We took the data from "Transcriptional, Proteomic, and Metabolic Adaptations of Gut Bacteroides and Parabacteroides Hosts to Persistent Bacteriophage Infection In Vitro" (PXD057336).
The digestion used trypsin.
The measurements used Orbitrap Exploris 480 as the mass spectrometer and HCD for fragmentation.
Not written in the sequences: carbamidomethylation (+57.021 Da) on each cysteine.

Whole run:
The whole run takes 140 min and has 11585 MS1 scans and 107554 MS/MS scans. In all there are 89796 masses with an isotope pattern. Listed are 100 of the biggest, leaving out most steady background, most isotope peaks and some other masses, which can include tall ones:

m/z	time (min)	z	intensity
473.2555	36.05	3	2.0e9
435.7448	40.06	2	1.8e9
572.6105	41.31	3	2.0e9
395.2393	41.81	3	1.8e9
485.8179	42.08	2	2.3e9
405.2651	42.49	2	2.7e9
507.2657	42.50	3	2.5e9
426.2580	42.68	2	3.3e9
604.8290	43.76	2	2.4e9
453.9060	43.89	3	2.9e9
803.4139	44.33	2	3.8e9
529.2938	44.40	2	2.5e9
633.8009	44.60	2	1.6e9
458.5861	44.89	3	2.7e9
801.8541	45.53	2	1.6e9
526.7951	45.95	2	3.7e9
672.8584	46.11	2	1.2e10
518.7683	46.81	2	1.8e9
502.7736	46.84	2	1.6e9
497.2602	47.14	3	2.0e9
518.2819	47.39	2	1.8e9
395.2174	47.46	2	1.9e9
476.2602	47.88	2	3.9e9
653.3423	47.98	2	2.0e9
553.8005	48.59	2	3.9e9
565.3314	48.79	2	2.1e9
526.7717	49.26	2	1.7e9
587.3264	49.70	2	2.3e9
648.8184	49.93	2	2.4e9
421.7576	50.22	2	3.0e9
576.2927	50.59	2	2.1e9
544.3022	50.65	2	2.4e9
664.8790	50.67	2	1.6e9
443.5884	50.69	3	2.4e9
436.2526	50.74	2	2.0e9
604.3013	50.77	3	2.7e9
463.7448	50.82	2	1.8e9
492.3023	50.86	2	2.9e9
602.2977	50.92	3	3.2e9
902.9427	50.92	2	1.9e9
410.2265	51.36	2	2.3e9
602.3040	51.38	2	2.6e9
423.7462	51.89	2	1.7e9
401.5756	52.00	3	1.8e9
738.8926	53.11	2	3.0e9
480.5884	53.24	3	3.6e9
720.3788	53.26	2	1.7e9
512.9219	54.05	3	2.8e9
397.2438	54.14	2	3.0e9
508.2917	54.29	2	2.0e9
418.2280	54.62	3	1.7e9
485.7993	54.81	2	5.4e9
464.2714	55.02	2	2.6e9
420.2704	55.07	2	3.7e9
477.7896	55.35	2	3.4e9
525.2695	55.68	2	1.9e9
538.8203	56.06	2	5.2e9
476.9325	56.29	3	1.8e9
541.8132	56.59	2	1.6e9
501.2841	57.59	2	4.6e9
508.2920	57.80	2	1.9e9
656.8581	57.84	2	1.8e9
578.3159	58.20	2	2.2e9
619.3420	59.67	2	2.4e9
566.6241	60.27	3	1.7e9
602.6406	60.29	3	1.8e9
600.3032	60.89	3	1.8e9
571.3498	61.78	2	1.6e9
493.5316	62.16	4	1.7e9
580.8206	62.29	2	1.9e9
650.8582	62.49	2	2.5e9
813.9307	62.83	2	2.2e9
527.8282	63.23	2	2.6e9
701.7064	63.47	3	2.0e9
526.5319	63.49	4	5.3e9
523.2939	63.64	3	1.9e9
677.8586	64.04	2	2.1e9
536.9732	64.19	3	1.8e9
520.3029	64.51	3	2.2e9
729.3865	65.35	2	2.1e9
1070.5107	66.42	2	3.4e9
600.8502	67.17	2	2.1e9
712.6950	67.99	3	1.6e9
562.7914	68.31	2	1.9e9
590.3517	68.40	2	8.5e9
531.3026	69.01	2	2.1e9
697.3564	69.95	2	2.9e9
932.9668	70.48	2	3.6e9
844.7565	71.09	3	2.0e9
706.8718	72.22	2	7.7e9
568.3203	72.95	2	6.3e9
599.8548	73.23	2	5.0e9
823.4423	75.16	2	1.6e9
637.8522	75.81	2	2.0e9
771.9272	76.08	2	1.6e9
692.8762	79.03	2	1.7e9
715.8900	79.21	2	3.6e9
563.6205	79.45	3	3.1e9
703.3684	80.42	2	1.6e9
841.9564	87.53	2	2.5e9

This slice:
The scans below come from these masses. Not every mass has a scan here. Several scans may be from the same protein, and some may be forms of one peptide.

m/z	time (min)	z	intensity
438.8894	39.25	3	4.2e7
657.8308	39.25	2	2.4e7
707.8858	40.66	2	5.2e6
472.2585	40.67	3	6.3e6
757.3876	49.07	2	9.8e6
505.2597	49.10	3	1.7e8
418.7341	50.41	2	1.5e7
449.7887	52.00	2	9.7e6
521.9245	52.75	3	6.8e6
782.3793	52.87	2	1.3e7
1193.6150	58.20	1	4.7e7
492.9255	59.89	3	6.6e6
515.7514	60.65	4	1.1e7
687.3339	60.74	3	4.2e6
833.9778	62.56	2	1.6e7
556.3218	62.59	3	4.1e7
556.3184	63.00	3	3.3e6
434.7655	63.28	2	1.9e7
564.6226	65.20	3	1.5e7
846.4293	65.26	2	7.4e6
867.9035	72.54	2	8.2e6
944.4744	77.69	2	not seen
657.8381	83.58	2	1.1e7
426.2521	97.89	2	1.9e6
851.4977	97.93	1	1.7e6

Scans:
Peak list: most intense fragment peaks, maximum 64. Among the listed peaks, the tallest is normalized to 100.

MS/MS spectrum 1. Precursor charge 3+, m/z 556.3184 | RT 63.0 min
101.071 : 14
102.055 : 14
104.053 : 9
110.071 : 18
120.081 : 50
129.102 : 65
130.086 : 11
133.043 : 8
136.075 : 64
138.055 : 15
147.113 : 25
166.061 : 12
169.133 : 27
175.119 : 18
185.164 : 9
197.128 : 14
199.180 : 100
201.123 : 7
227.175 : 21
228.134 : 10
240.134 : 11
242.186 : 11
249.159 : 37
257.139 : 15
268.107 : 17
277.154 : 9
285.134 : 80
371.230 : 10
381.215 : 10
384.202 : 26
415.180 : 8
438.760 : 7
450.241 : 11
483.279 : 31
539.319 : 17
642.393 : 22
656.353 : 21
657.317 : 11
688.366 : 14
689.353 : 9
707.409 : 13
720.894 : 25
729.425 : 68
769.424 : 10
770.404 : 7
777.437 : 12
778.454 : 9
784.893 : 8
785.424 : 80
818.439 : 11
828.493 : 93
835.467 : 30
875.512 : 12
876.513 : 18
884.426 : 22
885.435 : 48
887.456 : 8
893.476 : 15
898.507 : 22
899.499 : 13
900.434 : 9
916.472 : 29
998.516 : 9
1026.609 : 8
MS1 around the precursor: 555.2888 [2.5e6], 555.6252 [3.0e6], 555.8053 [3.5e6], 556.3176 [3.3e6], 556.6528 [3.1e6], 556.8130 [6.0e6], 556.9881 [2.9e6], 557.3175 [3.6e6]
Fragment assignments:
- 101.07: Q immonium
- 102.06: E immonium
- 175.12: y1
- 199.18: a2
- 227.18: b2
- 371.23: int(IEK)
- 381.22: b4-H2O
- 415.18: int(GDIE)
- 688.37: y6
- 720.89: y13++
- 777.44: y14++
- 785.42: y7
- 898.51: y8
- 1026.61: y9
Interpretation: IIGDIEKLPANVQTR (very high)

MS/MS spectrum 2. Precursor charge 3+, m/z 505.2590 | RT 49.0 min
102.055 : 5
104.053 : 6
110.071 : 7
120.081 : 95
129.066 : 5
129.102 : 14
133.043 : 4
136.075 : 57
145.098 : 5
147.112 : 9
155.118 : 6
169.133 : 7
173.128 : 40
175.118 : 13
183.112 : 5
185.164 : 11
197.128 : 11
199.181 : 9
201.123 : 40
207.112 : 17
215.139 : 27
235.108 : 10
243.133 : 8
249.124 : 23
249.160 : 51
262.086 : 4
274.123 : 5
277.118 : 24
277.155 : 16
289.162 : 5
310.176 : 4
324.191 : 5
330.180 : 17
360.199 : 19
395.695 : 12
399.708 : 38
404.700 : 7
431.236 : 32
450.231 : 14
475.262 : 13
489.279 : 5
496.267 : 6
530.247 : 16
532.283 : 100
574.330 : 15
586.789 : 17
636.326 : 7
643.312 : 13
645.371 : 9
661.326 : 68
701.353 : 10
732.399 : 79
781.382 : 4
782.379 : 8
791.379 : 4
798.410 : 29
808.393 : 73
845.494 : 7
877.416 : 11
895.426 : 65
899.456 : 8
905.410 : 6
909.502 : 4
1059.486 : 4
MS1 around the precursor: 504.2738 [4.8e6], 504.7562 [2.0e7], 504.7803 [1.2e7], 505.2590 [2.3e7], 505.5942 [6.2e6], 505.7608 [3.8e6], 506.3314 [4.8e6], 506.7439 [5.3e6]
Fragment assignments:
- 102.06: a1
- 133.04: C(cam) immonium
- 175.12: y1
- 215.14: a2
- 243.13: b2
- 324.19: b3-H2O
- 399.71: y7++
- 450.23: y8++
- 489.28: y4
- 530.25: y9++
- 586.79: y10++
- 636.33: y11++
- 661.33: b12-H2O++
- 701.35: y6
- 781.38: y7-NH3
- 798.41: y7
- 899.46: y8
- 1059.49: y9
Interpretation: EIVLCTPPDKEGR (very high)
Probable co-eluting peptide: LSFETAANR/2 at m/z 504.76, with b2 201.12, y2 289.16, y3 360.20, y4 431.24, y5 532.28, y7 808.39, y8 895.43

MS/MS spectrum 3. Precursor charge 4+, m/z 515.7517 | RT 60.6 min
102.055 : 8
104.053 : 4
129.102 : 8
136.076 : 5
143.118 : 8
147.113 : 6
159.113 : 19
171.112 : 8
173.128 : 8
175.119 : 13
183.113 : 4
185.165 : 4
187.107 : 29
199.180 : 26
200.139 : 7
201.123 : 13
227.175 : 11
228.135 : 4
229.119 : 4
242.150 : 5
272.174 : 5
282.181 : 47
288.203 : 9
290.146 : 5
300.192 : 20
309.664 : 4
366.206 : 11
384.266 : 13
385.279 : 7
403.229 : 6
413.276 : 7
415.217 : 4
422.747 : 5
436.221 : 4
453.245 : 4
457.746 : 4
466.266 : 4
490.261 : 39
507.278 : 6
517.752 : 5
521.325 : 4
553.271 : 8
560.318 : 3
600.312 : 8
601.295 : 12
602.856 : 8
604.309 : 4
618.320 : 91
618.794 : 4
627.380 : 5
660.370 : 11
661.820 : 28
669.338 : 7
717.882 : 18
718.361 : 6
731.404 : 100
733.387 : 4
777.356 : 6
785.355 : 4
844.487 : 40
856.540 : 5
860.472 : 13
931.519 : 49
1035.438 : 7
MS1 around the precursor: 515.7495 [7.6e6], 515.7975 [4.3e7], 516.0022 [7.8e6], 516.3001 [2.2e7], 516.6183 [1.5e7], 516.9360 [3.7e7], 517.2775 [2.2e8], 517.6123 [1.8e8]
Fragment assignments:
- 102.06: E immonium
- 104.05: M immonium
- 129.10: y1-H2O
- 147.11: y1
- 200.14: a2
- 228.14: b2
- 436.22: b5-NH3
- 453.25: b5
- 517.75: y9++
- 553.27: y10++
- 618.79: y11++
Interpretation: NIGPAIEEMAANEHLDAHK (high)
Probable co-eluting peptide: VSIIQSIDR/2 at m/z 515.80, with y1 175.12, b2 187.11, y2 290.15, b3 300.19, y3 403.23, b4 413.28, y4 490.26, y5 618.32, y6 731.40, y7 844.49, y8 931.52

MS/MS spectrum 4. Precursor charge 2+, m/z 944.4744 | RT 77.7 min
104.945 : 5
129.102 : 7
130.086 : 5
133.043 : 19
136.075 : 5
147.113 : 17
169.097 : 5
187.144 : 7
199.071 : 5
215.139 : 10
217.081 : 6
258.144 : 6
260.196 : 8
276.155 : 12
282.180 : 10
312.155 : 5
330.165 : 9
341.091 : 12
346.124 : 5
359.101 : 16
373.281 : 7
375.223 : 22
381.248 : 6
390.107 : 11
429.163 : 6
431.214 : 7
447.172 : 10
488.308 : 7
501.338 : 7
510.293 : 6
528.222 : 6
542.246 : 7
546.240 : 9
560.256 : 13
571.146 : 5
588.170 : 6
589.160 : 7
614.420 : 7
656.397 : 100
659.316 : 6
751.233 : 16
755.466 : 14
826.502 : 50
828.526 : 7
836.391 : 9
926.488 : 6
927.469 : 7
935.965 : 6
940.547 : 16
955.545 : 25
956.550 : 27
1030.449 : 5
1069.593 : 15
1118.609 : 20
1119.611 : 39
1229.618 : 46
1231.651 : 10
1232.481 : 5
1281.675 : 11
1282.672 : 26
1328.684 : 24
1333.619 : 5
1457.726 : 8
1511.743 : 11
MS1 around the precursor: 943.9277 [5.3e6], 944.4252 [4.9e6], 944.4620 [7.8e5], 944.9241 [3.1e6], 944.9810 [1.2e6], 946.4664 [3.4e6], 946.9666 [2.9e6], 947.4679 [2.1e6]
Fragment assignments:
- 129.10: y1-H2O
- 130.09: y1-NH3
- 133.04: C(cam) immonium
- 147.11: y1
- 187.14: a2
- 215.14: b2
- 260.20: y2
- 312.16: b3-H2O
- 330.17: b3
- 346.12: int(DTE)
- 373.28: y3
- 431.21: b4
- 447.17: int(TDTE)
- 501.34: y4
- 542.25: b5-H2O
- 560.26: b5
- 614.42: y5
- 826.50: y7
- 935.97: precursor-NH3++
- 940.55: y8
- 1069.59: y9
- 1229.62: y10
- 1328.68: y11
- 1457.73: y12
Interpretation: ITDTEVCENPDLQLLK (very high)

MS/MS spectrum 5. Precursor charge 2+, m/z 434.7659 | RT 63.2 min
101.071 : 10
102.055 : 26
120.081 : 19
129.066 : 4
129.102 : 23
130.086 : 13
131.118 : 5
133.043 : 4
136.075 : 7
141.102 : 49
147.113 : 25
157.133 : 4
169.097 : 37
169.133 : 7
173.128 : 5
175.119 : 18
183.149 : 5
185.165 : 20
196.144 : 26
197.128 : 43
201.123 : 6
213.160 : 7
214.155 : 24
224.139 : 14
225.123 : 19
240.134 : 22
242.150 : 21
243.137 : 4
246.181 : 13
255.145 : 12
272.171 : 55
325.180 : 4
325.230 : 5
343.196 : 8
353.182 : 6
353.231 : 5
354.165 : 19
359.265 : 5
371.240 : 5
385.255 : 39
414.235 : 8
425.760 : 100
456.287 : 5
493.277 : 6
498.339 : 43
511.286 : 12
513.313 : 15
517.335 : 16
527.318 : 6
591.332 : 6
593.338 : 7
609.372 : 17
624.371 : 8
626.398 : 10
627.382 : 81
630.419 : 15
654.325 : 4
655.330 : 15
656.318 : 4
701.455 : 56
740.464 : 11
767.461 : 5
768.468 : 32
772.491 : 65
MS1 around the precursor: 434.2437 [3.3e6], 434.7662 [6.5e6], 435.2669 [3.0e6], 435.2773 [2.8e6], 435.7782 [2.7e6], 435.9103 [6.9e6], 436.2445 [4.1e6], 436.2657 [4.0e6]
Fragment assignments:
- 101.07: a1
- 102.06: E immonium
- 175.12: y1
- 214.16: a2
- 224.14: b2-H2O
- 225.12: b2-NH3
- 242.15: b2
- 255.15: y2-NH3
- 272.17: y2
- 343.20: a3
- 353.18: b3-H2O
- 354.17: b3-NH3
- 385.26: y3
- 425.76: precursor-H2O++
- 498.34: y4
- 609.37: y5-H2O
- 627.38: y5
- 740.46: y6
Interpretation: QLELLPR (very high)

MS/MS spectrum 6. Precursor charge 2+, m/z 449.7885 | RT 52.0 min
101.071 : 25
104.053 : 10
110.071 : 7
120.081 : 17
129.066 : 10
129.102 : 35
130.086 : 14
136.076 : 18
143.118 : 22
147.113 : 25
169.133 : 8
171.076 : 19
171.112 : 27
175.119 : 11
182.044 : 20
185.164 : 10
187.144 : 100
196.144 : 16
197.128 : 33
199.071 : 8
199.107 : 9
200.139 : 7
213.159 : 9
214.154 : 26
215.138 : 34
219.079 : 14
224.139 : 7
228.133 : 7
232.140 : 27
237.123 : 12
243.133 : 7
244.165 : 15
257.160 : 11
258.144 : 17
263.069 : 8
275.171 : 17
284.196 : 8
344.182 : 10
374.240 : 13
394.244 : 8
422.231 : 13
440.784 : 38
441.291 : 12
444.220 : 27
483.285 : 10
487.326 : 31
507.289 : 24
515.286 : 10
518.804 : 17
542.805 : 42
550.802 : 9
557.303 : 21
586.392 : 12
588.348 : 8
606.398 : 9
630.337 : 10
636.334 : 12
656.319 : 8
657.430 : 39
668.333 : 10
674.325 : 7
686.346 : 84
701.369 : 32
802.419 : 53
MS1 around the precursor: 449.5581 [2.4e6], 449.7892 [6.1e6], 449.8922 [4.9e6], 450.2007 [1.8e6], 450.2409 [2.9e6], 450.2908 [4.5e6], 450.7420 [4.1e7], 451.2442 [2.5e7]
Fragment assignments:
- 101.07: a1
- 129.10: y1-H2O
- 130.09: y1-NH3
- 147.11: y1
- 214.15: a2
- 224.14: b2-H2O
- 244.17: y4++
- 257.16: y2-H2O
- 258.14: y2-NH3
- 275.17: y2
- 284.20: int(IAV)
- 374.24: y3
- 394.24: b4-H2O
- 440.78: precursor-H2O++
- 487.33: y4
- 586.39: y5
- 606.40: b6-H2O
- 657.43: y6
Interpretation: QIAVLVQK (very high)
Probable co-eluting peptide: TIELPDGR/2 at m/z 450.74, with y1 175.12, b2 215.14, y2 232.14, b3 344.18, y4 444.22, y5 557.30, y6 686.35

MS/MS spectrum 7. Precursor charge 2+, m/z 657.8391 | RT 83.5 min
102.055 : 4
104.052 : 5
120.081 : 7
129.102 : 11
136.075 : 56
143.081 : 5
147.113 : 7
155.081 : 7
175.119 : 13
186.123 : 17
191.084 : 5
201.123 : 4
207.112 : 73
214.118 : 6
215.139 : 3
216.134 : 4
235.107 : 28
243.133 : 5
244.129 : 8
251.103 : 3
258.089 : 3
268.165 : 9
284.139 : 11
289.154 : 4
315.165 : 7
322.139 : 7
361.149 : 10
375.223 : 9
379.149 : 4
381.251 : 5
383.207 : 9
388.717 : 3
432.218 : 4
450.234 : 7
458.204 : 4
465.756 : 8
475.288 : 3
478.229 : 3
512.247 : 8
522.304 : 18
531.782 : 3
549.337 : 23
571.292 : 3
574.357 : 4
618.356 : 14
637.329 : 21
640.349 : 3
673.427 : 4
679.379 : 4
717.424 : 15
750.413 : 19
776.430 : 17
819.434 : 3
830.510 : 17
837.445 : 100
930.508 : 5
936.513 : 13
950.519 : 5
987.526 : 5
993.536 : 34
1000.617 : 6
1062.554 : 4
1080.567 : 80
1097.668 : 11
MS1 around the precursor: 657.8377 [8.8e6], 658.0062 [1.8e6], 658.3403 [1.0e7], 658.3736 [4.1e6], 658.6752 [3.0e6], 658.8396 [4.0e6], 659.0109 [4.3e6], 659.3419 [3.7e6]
Fragment assignments:
- 120.08: F immonium
- 136.08: Y immonium
- 175.12: y1
- 201.12: int(SL)
- 207.11: a2
- 235.11: b2
- 244.13: int(SGV)
- 251.10: int(YS)
- 322.14: b3
- 361.15: b4-H2O
- 450.23: a5
- 478.23: b5
- 522.30: y4
- 531.78: y10-H2O++
- 637.33: y5
- 750.41: y6
- 819.43: y7-H2O
- 837.45: y7
- 936.51: y8
- 993.54: y9
- 1062.55: y10-H2O
- 1080.57: y10
Interpretation: AYSGVSLDSFIR (very high)
Probable co-eluting peptide: NVPCTVIEAGPCVVTQVK/3 at m/z 657.67, with y1 147.11, b2 214.12, y4 475.29, y5 574.36, y6 673.43, y8 930.51, y9 987.53

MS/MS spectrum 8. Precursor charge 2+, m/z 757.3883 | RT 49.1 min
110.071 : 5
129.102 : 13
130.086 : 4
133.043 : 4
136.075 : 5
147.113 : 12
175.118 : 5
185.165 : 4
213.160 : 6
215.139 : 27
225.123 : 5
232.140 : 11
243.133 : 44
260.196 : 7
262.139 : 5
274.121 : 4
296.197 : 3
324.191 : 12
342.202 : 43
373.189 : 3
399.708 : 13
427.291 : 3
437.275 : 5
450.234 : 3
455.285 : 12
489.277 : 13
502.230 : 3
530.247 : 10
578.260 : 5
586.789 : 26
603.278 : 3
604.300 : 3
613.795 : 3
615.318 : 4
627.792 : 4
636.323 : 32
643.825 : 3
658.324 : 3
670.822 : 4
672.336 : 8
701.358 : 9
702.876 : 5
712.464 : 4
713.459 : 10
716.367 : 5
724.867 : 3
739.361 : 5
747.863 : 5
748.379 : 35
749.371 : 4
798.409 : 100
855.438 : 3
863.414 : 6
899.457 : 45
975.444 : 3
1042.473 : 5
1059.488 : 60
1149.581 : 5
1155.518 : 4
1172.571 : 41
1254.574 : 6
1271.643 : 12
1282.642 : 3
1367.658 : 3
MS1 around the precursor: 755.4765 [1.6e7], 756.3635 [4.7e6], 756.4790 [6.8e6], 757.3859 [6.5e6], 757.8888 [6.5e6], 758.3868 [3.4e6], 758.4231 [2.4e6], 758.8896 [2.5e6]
Same neutral mass as scan 2, at another charge and at about the same time. Shared peaks include that scan's y7, y7++, y8, y8++, y9, y9++, y10++ and y11++.
Fragment assignments:
- 133.04: C(cam) immonium
- 175.12: y1
- 185.17: int(IV-CO)
- 213.16: int(IV)
- 215.14: a2
- 225.12: b2-H2O
- 232.14: y2
- 243.13: b2
- 274.12: int(LC)
- 324.19: b3-H2O
- 342.20: b3
- 373.19: int(VLC)
- 399.71: y7++
- 427.29: a4
- 437.28: b4-H2O
- 450.23: y8++
- 455.29: b4
- 489.28: y4
- 530.25: y9++
- 586.79: y10++
- 604.30: y5
- 615.32: b5
- 636.32: y11++
- 701.36: y6
- 716.37: b6
- 748.38: precursor-H2O++
- 798.41: y7
- 899.46: y8
- 1059.49: y9
- 1172.57: y10
- 1271.64: y11
- 1282.64: b11
Interpretation: EIVLCTPPDKEGR (very high)

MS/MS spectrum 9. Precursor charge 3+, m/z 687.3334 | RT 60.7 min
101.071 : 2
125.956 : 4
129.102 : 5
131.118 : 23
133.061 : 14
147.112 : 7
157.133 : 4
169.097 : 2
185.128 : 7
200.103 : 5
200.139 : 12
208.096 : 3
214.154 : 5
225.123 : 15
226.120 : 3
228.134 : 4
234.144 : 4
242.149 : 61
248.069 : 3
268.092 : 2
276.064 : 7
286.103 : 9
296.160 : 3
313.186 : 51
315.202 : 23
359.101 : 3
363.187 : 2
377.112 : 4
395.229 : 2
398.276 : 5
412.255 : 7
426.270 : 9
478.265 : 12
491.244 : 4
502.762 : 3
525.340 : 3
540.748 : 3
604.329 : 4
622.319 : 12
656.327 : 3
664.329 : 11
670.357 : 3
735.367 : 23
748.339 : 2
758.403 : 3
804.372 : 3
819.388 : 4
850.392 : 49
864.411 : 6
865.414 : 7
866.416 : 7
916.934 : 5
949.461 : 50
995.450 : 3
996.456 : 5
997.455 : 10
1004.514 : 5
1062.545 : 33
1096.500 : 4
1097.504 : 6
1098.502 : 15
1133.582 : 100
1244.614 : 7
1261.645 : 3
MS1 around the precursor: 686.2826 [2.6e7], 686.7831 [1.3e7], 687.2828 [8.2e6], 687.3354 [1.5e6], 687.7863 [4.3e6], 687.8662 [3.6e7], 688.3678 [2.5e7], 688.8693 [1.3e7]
Fragment assignments:
- 129.10: y1-H2O
- 147.11: y1
- 200.14: a2
- 228.13: b2
- 804.37: y14++
- 916.93: y17++
Interpretation: NIGPAIEEMAANEHLDAHK (low)
Probable co-eluting peptide: IQALVDAGEYPAK/2 at m/z 687.86, with b2 242.15, b3 313.19, y3 315.20, b4 426.27, y4 478.27, b5 525.34, y6 664.33, y7 735.37, y8 850.39, y9 949.46, y10 1062.55, y11 1133.58, y12 1261.65

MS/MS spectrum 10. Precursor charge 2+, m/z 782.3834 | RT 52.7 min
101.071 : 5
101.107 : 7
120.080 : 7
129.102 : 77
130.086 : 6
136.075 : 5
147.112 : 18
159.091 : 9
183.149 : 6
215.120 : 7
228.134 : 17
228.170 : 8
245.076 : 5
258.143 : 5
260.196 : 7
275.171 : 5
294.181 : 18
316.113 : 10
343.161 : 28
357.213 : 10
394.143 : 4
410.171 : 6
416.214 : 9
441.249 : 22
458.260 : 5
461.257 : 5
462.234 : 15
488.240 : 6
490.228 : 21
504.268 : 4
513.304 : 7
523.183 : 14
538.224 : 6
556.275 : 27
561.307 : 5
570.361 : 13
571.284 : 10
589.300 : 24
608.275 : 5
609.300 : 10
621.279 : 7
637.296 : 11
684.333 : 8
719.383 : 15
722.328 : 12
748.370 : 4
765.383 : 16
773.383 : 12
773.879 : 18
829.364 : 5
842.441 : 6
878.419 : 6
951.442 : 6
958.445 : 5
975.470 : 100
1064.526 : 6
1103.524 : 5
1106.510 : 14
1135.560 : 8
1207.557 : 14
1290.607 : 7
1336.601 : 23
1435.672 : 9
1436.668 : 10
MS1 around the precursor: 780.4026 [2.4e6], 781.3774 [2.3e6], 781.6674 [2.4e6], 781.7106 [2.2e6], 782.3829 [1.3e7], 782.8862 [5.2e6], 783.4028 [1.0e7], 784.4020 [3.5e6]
Fragment assignments:
- 101.07: Q immonium
- 101.11: a1
- 129.10: y1-H2O
- 130.09: y1-NH3
- 147.11: y1
- 159.09: W immonium
- 228.17: b2
- 258.14: y2-NH3
- 275.17: y2
- 357.21: b3
- 458.26: b4
- 488.24: y8++
- 561.31: a5
- 571.28: b5-H2O
- 589.30: b5
- 621.28: y4
- 722.33: y5
- 773.38: precursor-H2O++
- 773.88: precursor-NH3++
- 842.44: b8
- 878.42: y7
- 958.45: y8-NH3
- 975.47: y8
- 1103.52: b10
- 1106.51: y9
- 1207.56: y10
- 1336.60: y11
- 1435.67: y12
- 1436.67: y12 13C
Interpretation: KVETMPGVTCWQK (very high)

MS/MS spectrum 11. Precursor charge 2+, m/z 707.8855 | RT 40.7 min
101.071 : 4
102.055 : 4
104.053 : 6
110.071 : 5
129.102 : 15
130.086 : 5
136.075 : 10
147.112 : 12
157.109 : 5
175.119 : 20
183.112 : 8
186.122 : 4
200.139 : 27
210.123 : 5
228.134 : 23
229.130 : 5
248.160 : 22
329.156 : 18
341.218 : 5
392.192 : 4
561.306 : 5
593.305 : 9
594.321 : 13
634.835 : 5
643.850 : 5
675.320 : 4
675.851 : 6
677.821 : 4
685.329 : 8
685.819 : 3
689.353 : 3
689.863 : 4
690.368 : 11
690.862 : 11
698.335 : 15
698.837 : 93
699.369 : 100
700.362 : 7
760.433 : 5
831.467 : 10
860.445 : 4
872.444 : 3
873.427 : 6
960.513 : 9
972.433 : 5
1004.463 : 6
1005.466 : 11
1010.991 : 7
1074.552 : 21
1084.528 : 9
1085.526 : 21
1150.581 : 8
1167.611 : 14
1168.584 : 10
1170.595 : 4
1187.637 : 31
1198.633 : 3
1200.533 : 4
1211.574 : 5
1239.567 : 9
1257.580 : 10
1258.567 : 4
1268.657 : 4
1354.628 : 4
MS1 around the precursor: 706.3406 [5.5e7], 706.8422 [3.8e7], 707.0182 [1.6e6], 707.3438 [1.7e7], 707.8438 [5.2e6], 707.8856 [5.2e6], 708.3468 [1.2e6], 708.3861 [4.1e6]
Fragment assignments:
- 101.07: a1
- 102.06: E immonium
- 129.10: y1-H2O
- 130.09: y1-NH3
- 147.11: y1
- 200.14: a2
- 210.12: b2-H2O
- 228.13: b2
- 248.16: y2
- 341.22: b3
- 594.32: y10++
- 634.84: b11++
- 643.85: y11++
- 699.37: precursor-NH3++
- 760.43: y6
- 831.47: y7
- 960.51: y8
- 1074.55: y9
- 1150.58: b10-NH3
- 1167.61: b10
- 1187.64: y10
- 1268.66: b11
Interpretation: QVLNEANRIETK (very high)

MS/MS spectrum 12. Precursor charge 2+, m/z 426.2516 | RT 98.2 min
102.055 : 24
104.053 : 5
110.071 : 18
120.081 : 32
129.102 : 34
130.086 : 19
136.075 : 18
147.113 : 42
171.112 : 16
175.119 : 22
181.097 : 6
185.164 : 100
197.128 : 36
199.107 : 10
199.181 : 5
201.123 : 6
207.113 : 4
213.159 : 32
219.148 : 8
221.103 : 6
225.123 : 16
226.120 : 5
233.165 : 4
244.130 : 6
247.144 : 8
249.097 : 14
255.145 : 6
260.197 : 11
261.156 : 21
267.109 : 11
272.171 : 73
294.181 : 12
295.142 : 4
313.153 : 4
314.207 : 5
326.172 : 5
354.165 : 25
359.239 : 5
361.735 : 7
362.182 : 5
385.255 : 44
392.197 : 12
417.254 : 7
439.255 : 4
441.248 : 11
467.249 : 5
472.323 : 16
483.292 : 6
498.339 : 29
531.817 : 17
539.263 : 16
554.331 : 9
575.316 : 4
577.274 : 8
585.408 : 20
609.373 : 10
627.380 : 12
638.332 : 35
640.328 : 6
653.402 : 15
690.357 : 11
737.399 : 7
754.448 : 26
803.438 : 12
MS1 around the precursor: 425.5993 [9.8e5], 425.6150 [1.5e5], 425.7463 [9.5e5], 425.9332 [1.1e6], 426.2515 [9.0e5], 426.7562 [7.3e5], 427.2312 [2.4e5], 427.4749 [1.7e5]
Compared with scan 5, this peptide measures about 17.03 Da lighter. Shared peaks include scan 5's y1, y2, y3, y4 and y5. Moved by the same mass: that scan's b2 to 225.12.
Fragment assignments:
- 102.06: E immonium
- 175.12: y1
- 197.13: a2
- 207.11: b2-H2O
- 225.12: b2
- 255.15: y2-NH3
- 272.17: y2
- 326.17: a3
- 354.17: b3
- 361.74: y6-H2O++
- 385.26: y3
- 439.26: a4
- 467.25: b4
- 498.34: y4
- 609.37: y5-H2O
- 627.38: y5
Interpretation: [-17.0265]-QLELLPR (very high)
Probable co-eluting peptide: LVVFMNK/2 at m/z 425.75, with y1 147.11, b2 213.16, y2 261.16, y3 392.20, y4 539.26, y5 638.33, y6 737.40

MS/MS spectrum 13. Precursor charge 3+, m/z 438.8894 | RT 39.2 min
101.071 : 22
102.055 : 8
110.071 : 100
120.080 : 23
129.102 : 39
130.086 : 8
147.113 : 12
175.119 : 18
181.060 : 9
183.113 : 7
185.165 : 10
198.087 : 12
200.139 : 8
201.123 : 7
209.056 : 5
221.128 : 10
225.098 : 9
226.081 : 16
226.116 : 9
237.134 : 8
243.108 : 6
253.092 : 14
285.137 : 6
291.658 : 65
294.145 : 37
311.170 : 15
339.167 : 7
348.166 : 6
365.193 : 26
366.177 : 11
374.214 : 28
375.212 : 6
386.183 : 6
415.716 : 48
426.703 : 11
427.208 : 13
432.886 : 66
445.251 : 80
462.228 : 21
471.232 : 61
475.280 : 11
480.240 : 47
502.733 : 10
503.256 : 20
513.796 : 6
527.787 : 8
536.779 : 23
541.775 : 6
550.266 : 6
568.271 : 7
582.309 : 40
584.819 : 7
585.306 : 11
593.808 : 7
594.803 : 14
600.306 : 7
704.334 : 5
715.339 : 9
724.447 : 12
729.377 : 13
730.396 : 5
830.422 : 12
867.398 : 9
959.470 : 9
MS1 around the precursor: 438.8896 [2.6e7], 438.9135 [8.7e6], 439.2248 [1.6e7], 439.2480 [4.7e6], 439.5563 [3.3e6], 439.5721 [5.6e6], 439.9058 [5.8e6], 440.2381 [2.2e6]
Fragment assignments:
- 101.07: a1
- 102.06: E immonium
- 110.07: H immonium
- 120.08: F immonium
- 175.12: y1
- 225.10: b2-H2O
- 226.08: b2-NH3
- 243.11: b2
- 285.14: int(FH)
- 291.66: y5++
- 339.17: b3-NH3
- 365.19: y6++
- 374.21: y3
- 386.18: int(TFH)
- 415.72: y7++
- 426.70: b7-H2O++
- 427.21: int(FHAA)
- 432.89: precursor-H2O+++
- 445.25: y4
- 471.23: b8++
- 480.24: y8++
- 536.78: y9++
- 568.27: b5-H2O
- 582.31: y5
- 715.34: b6-H2O
- 729.38: y6
- 830.42: y7
- 959.47: y8
Interpretation: QNIETFHAAQR (very high)

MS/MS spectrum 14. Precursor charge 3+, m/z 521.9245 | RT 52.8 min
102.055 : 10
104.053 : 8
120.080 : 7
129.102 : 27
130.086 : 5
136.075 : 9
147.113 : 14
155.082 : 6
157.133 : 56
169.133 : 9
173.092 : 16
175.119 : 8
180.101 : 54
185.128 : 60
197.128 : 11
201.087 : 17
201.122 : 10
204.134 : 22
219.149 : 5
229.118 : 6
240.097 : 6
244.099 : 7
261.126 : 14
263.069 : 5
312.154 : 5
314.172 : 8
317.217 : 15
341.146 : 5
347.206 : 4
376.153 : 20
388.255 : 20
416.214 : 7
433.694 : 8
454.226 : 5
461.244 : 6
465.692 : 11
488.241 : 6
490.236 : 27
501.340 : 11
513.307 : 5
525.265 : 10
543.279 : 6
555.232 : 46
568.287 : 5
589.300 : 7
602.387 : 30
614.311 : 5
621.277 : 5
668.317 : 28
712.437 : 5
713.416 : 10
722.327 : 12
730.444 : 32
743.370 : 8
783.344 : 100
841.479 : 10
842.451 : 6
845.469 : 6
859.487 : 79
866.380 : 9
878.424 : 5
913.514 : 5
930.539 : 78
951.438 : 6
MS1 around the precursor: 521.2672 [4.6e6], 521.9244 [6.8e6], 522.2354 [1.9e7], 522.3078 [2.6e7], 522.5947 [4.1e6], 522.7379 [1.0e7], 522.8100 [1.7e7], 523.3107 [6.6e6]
The same neutral mass as scan 10, at another charge and at about the same time. Recurring here: that scan's b5, b8, y1, y4, y5, y7 and y8++.
Fragment assignments:
- 102.06: E immonium
- 104.05: M immonium
- 129.10: y1-H2O
- 130.09: y1-NH3
- 147.11: y1
- 461.24: y3
- 488.24: y8++
- 589.30: b5
- 621.28: y4
- 722.33: y5
- 743.37: b7
- 842.45: b8
- 878.42: y7
Interpretation: KVETMPGVTCWQK (high)
Probable co-eluting peptide: IAEQTLALGK/2 at m/z 522.31, with b2 185.13, y2 204.13, b3 314.17, y3 317.22, y4 388.26, y5 501.34, b5 543.28, y6 602.39, y7 730.44, y8 859.49

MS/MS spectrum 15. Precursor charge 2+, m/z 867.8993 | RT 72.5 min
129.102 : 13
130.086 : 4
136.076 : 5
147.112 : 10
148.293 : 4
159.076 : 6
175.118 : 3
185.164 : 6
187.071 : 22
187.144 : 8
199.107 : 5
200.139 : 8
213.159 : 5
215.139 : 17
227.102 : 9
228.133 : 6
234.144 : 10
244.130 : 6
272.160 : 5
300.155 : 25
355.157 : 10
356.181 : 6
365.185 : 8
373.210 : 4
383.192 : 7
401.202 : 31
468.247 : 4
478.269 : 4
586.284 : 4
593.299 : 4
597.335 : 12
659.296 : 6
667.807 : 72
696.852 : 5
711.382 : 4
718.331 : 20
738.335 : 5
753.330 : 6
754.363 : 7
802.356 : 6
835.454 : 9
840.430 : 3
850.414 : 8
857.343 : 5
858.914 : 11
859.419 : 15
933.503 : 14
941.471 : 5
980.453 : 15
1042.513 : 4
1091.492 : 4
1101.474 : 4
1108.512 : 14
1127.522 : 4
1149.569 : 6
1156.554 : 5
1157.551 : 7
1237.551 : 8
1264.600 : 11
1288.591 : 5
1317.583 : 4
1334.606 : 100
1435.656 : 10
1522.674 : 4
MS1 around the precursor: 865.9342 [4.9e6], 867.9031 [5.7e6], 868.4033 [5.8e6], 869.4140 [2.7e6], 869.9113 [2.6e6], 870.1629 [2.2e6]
Fragment assignments:
- 129.10: y1-H2O
- 130.09: y1-NH3
- 147.11: y1
- 159.08: a2
- 187.07: b2
- 187.14: int(LT-CO)
- 199.11: int(TP)
- 200.14: int(IN-CO)
- 215.14: int(LT)
- 227.10: int(PE)
- 228.13: int(IN)
- 234.14: y2
- 272.16: a3
- 300.16: b3
- 365.19: y3
- 373.21: a4
- 383.19: b4-H2O
- 401.20: b4
- 468.25: int(PEQI)
- 478.27: y4
- 593.30: y5
- 659.30: y11-NH3++
- 667.81: y11++
- 718.33: y12++
- 738.34: b7-NH3
- 753.33: y6
- 980.45: y8
- 1091.49: y9-NH3
- 1108.51: y9
- 1237.55: y10
- 1317.58: y11-NH3
- 1334.61: y11
- 1435.66: y12
Interpretation: GELTPEQINCDLMSK (high)

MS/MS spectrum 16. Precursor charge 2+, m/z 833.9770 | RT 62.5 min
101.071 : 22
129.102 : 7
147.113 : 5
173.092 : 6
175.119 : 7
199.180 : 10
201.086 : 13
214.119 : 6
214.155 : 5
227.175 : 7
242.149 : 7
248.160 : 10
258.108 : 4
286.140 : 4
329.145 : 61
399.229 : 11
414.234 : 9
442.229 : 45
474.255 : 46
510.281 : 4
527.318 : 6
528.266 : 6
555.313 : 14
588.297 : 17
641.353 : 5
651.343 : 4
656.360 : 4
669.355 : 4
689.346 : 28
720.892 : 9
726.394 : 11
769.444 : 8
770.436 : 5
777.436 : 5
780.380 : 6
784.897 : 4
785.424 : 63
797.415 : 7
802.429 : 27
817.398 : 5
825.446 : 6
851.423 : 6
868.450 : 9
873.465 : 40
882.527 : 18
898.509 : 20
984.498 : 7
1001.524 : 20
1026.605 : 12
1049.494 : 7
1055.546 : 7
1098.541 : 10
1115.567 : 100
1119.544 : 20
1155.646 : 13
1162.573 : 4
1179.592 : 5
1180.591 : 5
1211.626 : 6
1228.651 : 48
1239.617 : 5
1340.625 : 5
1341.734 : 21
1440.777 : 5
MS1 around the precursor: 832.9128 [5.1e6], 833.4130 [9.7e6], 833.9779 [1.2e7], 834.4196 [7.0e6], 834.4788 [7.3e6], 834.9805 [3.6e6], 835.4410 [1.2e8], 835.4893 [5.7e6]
Same neutral mass as scan 1, at another charge and at about the same time. Recurring here: that scan's b2, y1, y7, y8, y9, y13++ and y14++.
Fragment assignments:
- 101.07: Q immonium
- 175.12: y1
- 199.18: a2
- 227.18: b2
- 286.14: int(IGD)
- 641.35: b6
- 720.89: y13++
- 769.44: b7
- 777.44: y14++
- 785.42: y7
- 882.53: b8
- 898.51: y8
- 1026.61: y9
- 1155.65: y10
- 1440.78: y13
Interpretation: IIGDIEKLPANVQTR (very high)

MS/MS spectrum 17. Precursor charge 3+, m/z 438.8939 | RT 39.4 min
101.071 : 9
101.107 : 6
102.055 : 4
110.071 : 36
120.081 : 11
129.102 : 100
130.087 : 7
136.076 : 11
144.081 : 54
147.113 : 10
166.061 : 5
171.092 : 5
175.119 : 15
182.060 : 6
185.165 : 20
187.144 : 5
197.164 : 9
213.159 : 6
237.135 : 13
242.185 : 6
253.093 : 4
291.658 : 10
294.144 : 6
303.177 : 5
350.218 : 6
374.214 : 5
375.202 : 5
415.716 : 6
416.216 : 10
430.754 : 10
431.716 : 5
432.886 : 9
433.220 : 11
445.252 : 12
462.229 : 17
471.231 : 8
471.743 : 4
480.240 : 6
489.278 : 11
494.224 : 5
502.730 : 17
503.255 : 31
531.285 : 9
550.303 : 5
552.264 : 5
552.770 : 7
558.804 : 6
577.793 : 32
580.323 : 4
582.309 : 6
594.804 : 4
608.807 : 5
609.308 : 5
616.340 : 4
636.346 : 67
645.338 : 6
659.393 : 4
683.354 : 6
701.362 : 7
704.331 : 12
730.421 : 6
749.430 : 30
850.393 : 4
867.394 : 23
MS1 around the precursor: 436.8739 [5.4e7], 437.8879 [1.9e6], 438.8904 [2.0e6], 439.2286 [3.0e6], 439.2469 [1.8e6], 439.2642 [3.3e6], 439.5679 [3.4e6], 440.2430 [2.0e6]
Same precursor as scan 13 and at about the same time. Recurring here: that scan's b8++, y1, y3, y4, y5, y5++, y7++ and y8++.
Fragment assignments:
- 101.07: a1
- 102.06: E immonium
- 110.07: H immonium
- 120.08: F immonium
- 175.12: y1
- 291.66: y5++
- 303.18: y2
- 374.21: y3
- 415.72: y7++
- 432.89: precursor-H2O+++
- 433.22: precursor-H2O+++ 13C
- 445.25: y4
- 471.23: b8++
- 480.24: y8++
- 582.31: y5
Interpretation: QNIETFHAAQR (high)

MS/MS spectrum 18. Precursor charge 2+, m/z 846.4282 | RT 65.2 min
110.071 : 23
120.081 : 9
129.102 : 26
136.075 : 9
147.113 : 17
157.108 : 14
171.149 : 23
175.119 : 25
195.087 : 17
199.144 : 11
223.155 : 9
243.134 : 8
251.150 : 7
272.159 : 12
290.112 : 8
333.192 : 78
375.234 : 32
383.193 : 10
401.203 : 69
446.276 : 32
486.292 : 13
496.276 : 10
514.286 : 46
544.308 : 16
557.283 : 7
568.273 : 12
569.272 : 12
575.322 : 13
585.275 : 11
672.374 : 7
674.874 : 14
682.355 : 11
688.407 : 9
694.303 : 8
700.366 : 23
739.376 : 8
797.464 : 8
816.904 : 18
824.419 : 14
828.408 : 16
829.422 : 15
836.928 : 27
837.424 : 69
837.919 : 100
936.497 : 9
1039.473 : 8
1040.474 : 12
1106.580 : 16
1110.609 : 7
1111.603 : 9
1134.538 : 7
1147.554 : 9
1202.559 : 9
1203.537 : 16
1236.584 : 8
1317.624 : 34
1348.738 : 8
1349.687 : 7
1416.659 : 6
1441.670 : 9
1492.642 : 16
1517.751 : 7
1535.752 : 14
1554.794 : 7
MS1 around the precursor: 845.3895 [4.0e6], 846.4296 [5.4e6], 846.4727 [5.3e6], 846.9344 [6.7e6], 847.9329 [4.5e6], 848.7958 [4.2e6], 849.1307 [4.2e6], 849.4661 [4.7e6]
Fragment assignments:
- 120.08: F immonium
- 157.11: y1-H2O
- 175.12: y1
- 375.23: y3
- 828.41: b7
- 837.42: precursor-H2O++
- 837.92: precursor-NH3++
- 1317.62: b11
- 1517.75: b13
- 1535.75: y13
Interpretation: RPVMNTENLFDTVR (high)
Probable co-eluting peptide: HGYNIGLSGFTPAGTAK/2 at m/z 845.94, with y1 147.11, b2 195.09, y6 544.31, b5 585.28, y12 1106.58, b11 1147.55

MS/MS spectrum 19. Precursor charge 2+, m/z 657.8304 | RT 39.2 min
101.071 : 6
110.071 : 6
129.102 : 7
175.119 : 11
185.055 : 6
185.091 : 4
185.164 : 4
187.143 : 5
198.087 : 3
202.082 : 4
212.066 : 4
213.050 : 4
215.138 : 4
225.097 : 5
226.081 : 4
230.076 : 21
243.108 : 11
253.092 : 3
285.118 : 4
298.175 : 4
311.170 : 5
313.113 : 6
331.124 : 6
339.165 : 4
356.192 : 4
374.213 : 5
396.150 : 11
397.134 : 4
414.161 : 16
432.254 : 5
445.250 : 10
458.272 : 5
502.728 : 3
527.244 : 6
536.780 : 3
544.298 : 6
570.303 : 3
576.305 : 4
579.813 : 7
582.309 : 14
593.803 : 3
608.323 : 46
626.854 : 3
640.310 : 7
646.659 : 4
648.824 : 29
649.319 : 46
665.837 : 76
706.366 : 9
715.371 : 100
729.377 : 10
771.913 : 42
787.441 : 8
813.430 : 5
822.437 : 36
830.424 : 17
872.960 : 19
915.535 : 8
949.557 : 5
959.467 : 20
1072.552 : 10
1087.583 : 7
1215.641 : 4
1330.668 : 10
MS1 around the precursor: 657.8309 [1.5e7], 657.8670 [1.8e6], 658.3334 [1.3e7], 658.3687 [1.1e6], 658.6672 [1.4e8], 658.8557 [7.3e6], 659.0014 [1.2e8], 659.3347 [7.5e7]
The same neutral mass as scan 13, in a different charge state and at about the same time. Recurring here: scan 13's y1, y3, y4, y5, y6, y7, y8 and y9++.
Fragment assignments:
- 101.07: a1
- 110.07: H immonium
- 175.12: y1
- 225.10: b2-H2O
- 226.08: b2-NH3
- 243.11: b2
- 339.17: b3-NH3
- 356.19: b3
- 374.21: y3
- 445.25: y4
- 536.78: y9++
- 582.31: y5
- 593.80: y10++
- 648.82: precursor-H2O++
- 649.32: precursor-NH3++
- 729.38: y6
- 830.42: y7
- 959.47: y8
- 1072.55: y9
Interpretation: QNIETFHAAQR (very high)

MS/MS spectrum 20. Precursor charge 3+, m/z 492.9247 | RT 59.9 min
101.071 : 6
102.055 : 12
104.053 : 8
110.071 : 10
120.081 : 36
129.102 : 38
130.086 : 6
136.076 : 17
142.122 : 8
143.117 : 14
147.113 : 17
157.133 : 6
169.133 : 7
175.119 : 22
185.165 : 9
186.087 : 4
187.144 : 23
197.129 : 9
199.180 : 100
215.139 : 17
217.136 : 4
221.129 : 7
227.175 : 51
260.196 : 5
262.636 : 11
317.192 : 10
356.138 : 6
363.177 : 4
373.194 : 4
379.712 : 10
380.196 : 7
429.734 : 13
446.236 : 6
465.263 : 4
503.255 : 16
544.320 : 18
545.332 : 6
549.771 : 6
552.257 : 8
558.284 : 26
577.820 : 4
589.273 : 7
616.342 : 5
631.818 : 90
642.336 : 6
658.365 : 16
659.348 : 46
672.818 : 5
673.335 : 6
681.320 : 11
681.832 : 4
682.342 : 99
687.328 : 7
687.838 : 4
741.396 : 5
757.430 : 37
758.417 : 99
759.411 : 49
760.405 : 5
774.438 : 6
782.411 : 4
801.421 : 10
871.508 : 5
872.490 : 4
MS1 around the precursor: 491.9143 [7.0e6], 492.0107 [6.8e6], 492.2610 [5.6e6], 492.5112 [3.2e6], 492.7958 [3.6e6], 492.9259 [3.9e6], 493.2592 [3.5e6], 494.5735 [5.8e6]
Fragment assignments:
- 101.07: Q immonium
- 102.06: E immonium
- 104.05: M immonium
- 120.08: F immonium
- 175.12: y1
- 187.14: a2
- 197.13: b2-H2O
- 215.14: b2
- 363.18: y3
- 373.19: y6++
- 429.73: y7++
- 549.77: y9-NH3++
- 558.28: y9++
- 589.27: y5
- 631.82: y10++
- 673.34: y11-H2O++
- 682.34: y11++
Interpretation: ITFQEIRPEGMR (very high)
Probable co-eluting peptide: AM[+15.9949]HPVLEELKGQIGEAAR/4 at m/z 492.01, with y3 317.19, b3 356.14, y4 446.24, y5 503.26, b5 552.26, y6 616.34, y8 801.42

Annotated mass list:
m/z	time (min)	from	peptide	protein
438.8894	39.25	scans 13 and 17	QNIETFHAAQR	hisD
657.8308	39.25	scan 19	QNIETFHAAQR	hisD
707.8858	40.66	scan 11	QVLNEANRIETK	Restriction endonuclease (A0AAQ0RTW8)
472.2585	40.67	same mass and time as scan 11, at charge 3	QVLNEANRIETK	Restriction endonuclease (A0AAQ0RTW8)
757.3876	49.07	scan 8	EIVLCTPPDKEGR	hisD
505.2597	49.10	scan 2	EIVLCTPPDKEGR	hisD
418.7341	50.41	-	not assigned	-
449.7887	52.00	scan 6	QIAVLVQK	Isoprenyl transferase (A0A415N7P0)
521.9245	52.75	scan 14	KVETMPGVTCWQK	hisD
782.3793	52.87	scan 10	KVETMPGVTCWQK	hisD
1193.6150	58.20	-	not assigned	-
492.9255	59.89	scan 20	ITFQEIRPEGMR	hisD
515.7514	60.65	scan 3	NIGPAIEEMAANEHLDAHK	hisD
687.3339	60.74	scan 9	NIGPAIEEMAANEHLDAHK (uncertain)	hisD, if the peptide is right
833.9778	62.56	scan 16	IIGDIEKLPANVQTR	Isoprenyl transferase (A0A415N7P0)
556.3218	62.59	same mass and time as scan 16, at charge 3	IIGDIEKLPANVQTR	Isoprenyl transferase (A0A415N7P0)
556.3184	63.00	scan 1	IIGDIEKLPANVQTR	Isoprenyl transferase (A0A415N7P0)
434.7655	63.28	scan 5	QLELLPR	hisD
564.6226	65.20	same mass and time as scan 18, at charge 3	RPVMNTENLFDTVR	hisD
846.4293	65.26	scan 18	RPVMNTENLFDTVR	hisD
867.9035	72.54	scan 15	GELTPEQINCDLMSK	Isoprenyl transferase (A0A415N7P0)
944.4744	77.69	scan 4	ITDTEVCENPDLQLLK	Restriction endonuclease (A0AAQ0RTW8)
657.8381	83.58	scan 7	AYSGVSLDSFIR	hisD
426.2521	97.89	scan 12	[-17.0265]-QLELLPR	hisD
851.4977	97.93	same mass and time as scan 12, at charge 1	[-17.0265]-QLELLPR	hisD

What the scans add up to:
- Scans 1, 6, 15 and 16: 3 peptides of Isoprenyl transferase (DWZ95_12845, A0A415N7P0, Bacteroides intestinalis). These scans cover residues 102-116 and 150-172 of its 244 residues.
- Scans 2, 3, 5, 7, 8, 10, 12, 13, 14, 17, 18, 19 and 20: 8 peptides of Histidinol dehydrogenase (hisD, A0A412P3Y8, Bacteroides intestinalis). These scans cover residues 18-31, 87-97, 102-114, 150-162, 284-290, 373-384 and 386-416 of its 426 residues. Scan 9 may belong here too.
- Scans 4 and 11: 2 peptides of Restriction endonuclease (DWX27_07580, A0AAQ0RTW8, Bacteroides intestinalis). These scans cover residues 194-209 and 321-332 of its 396 residues.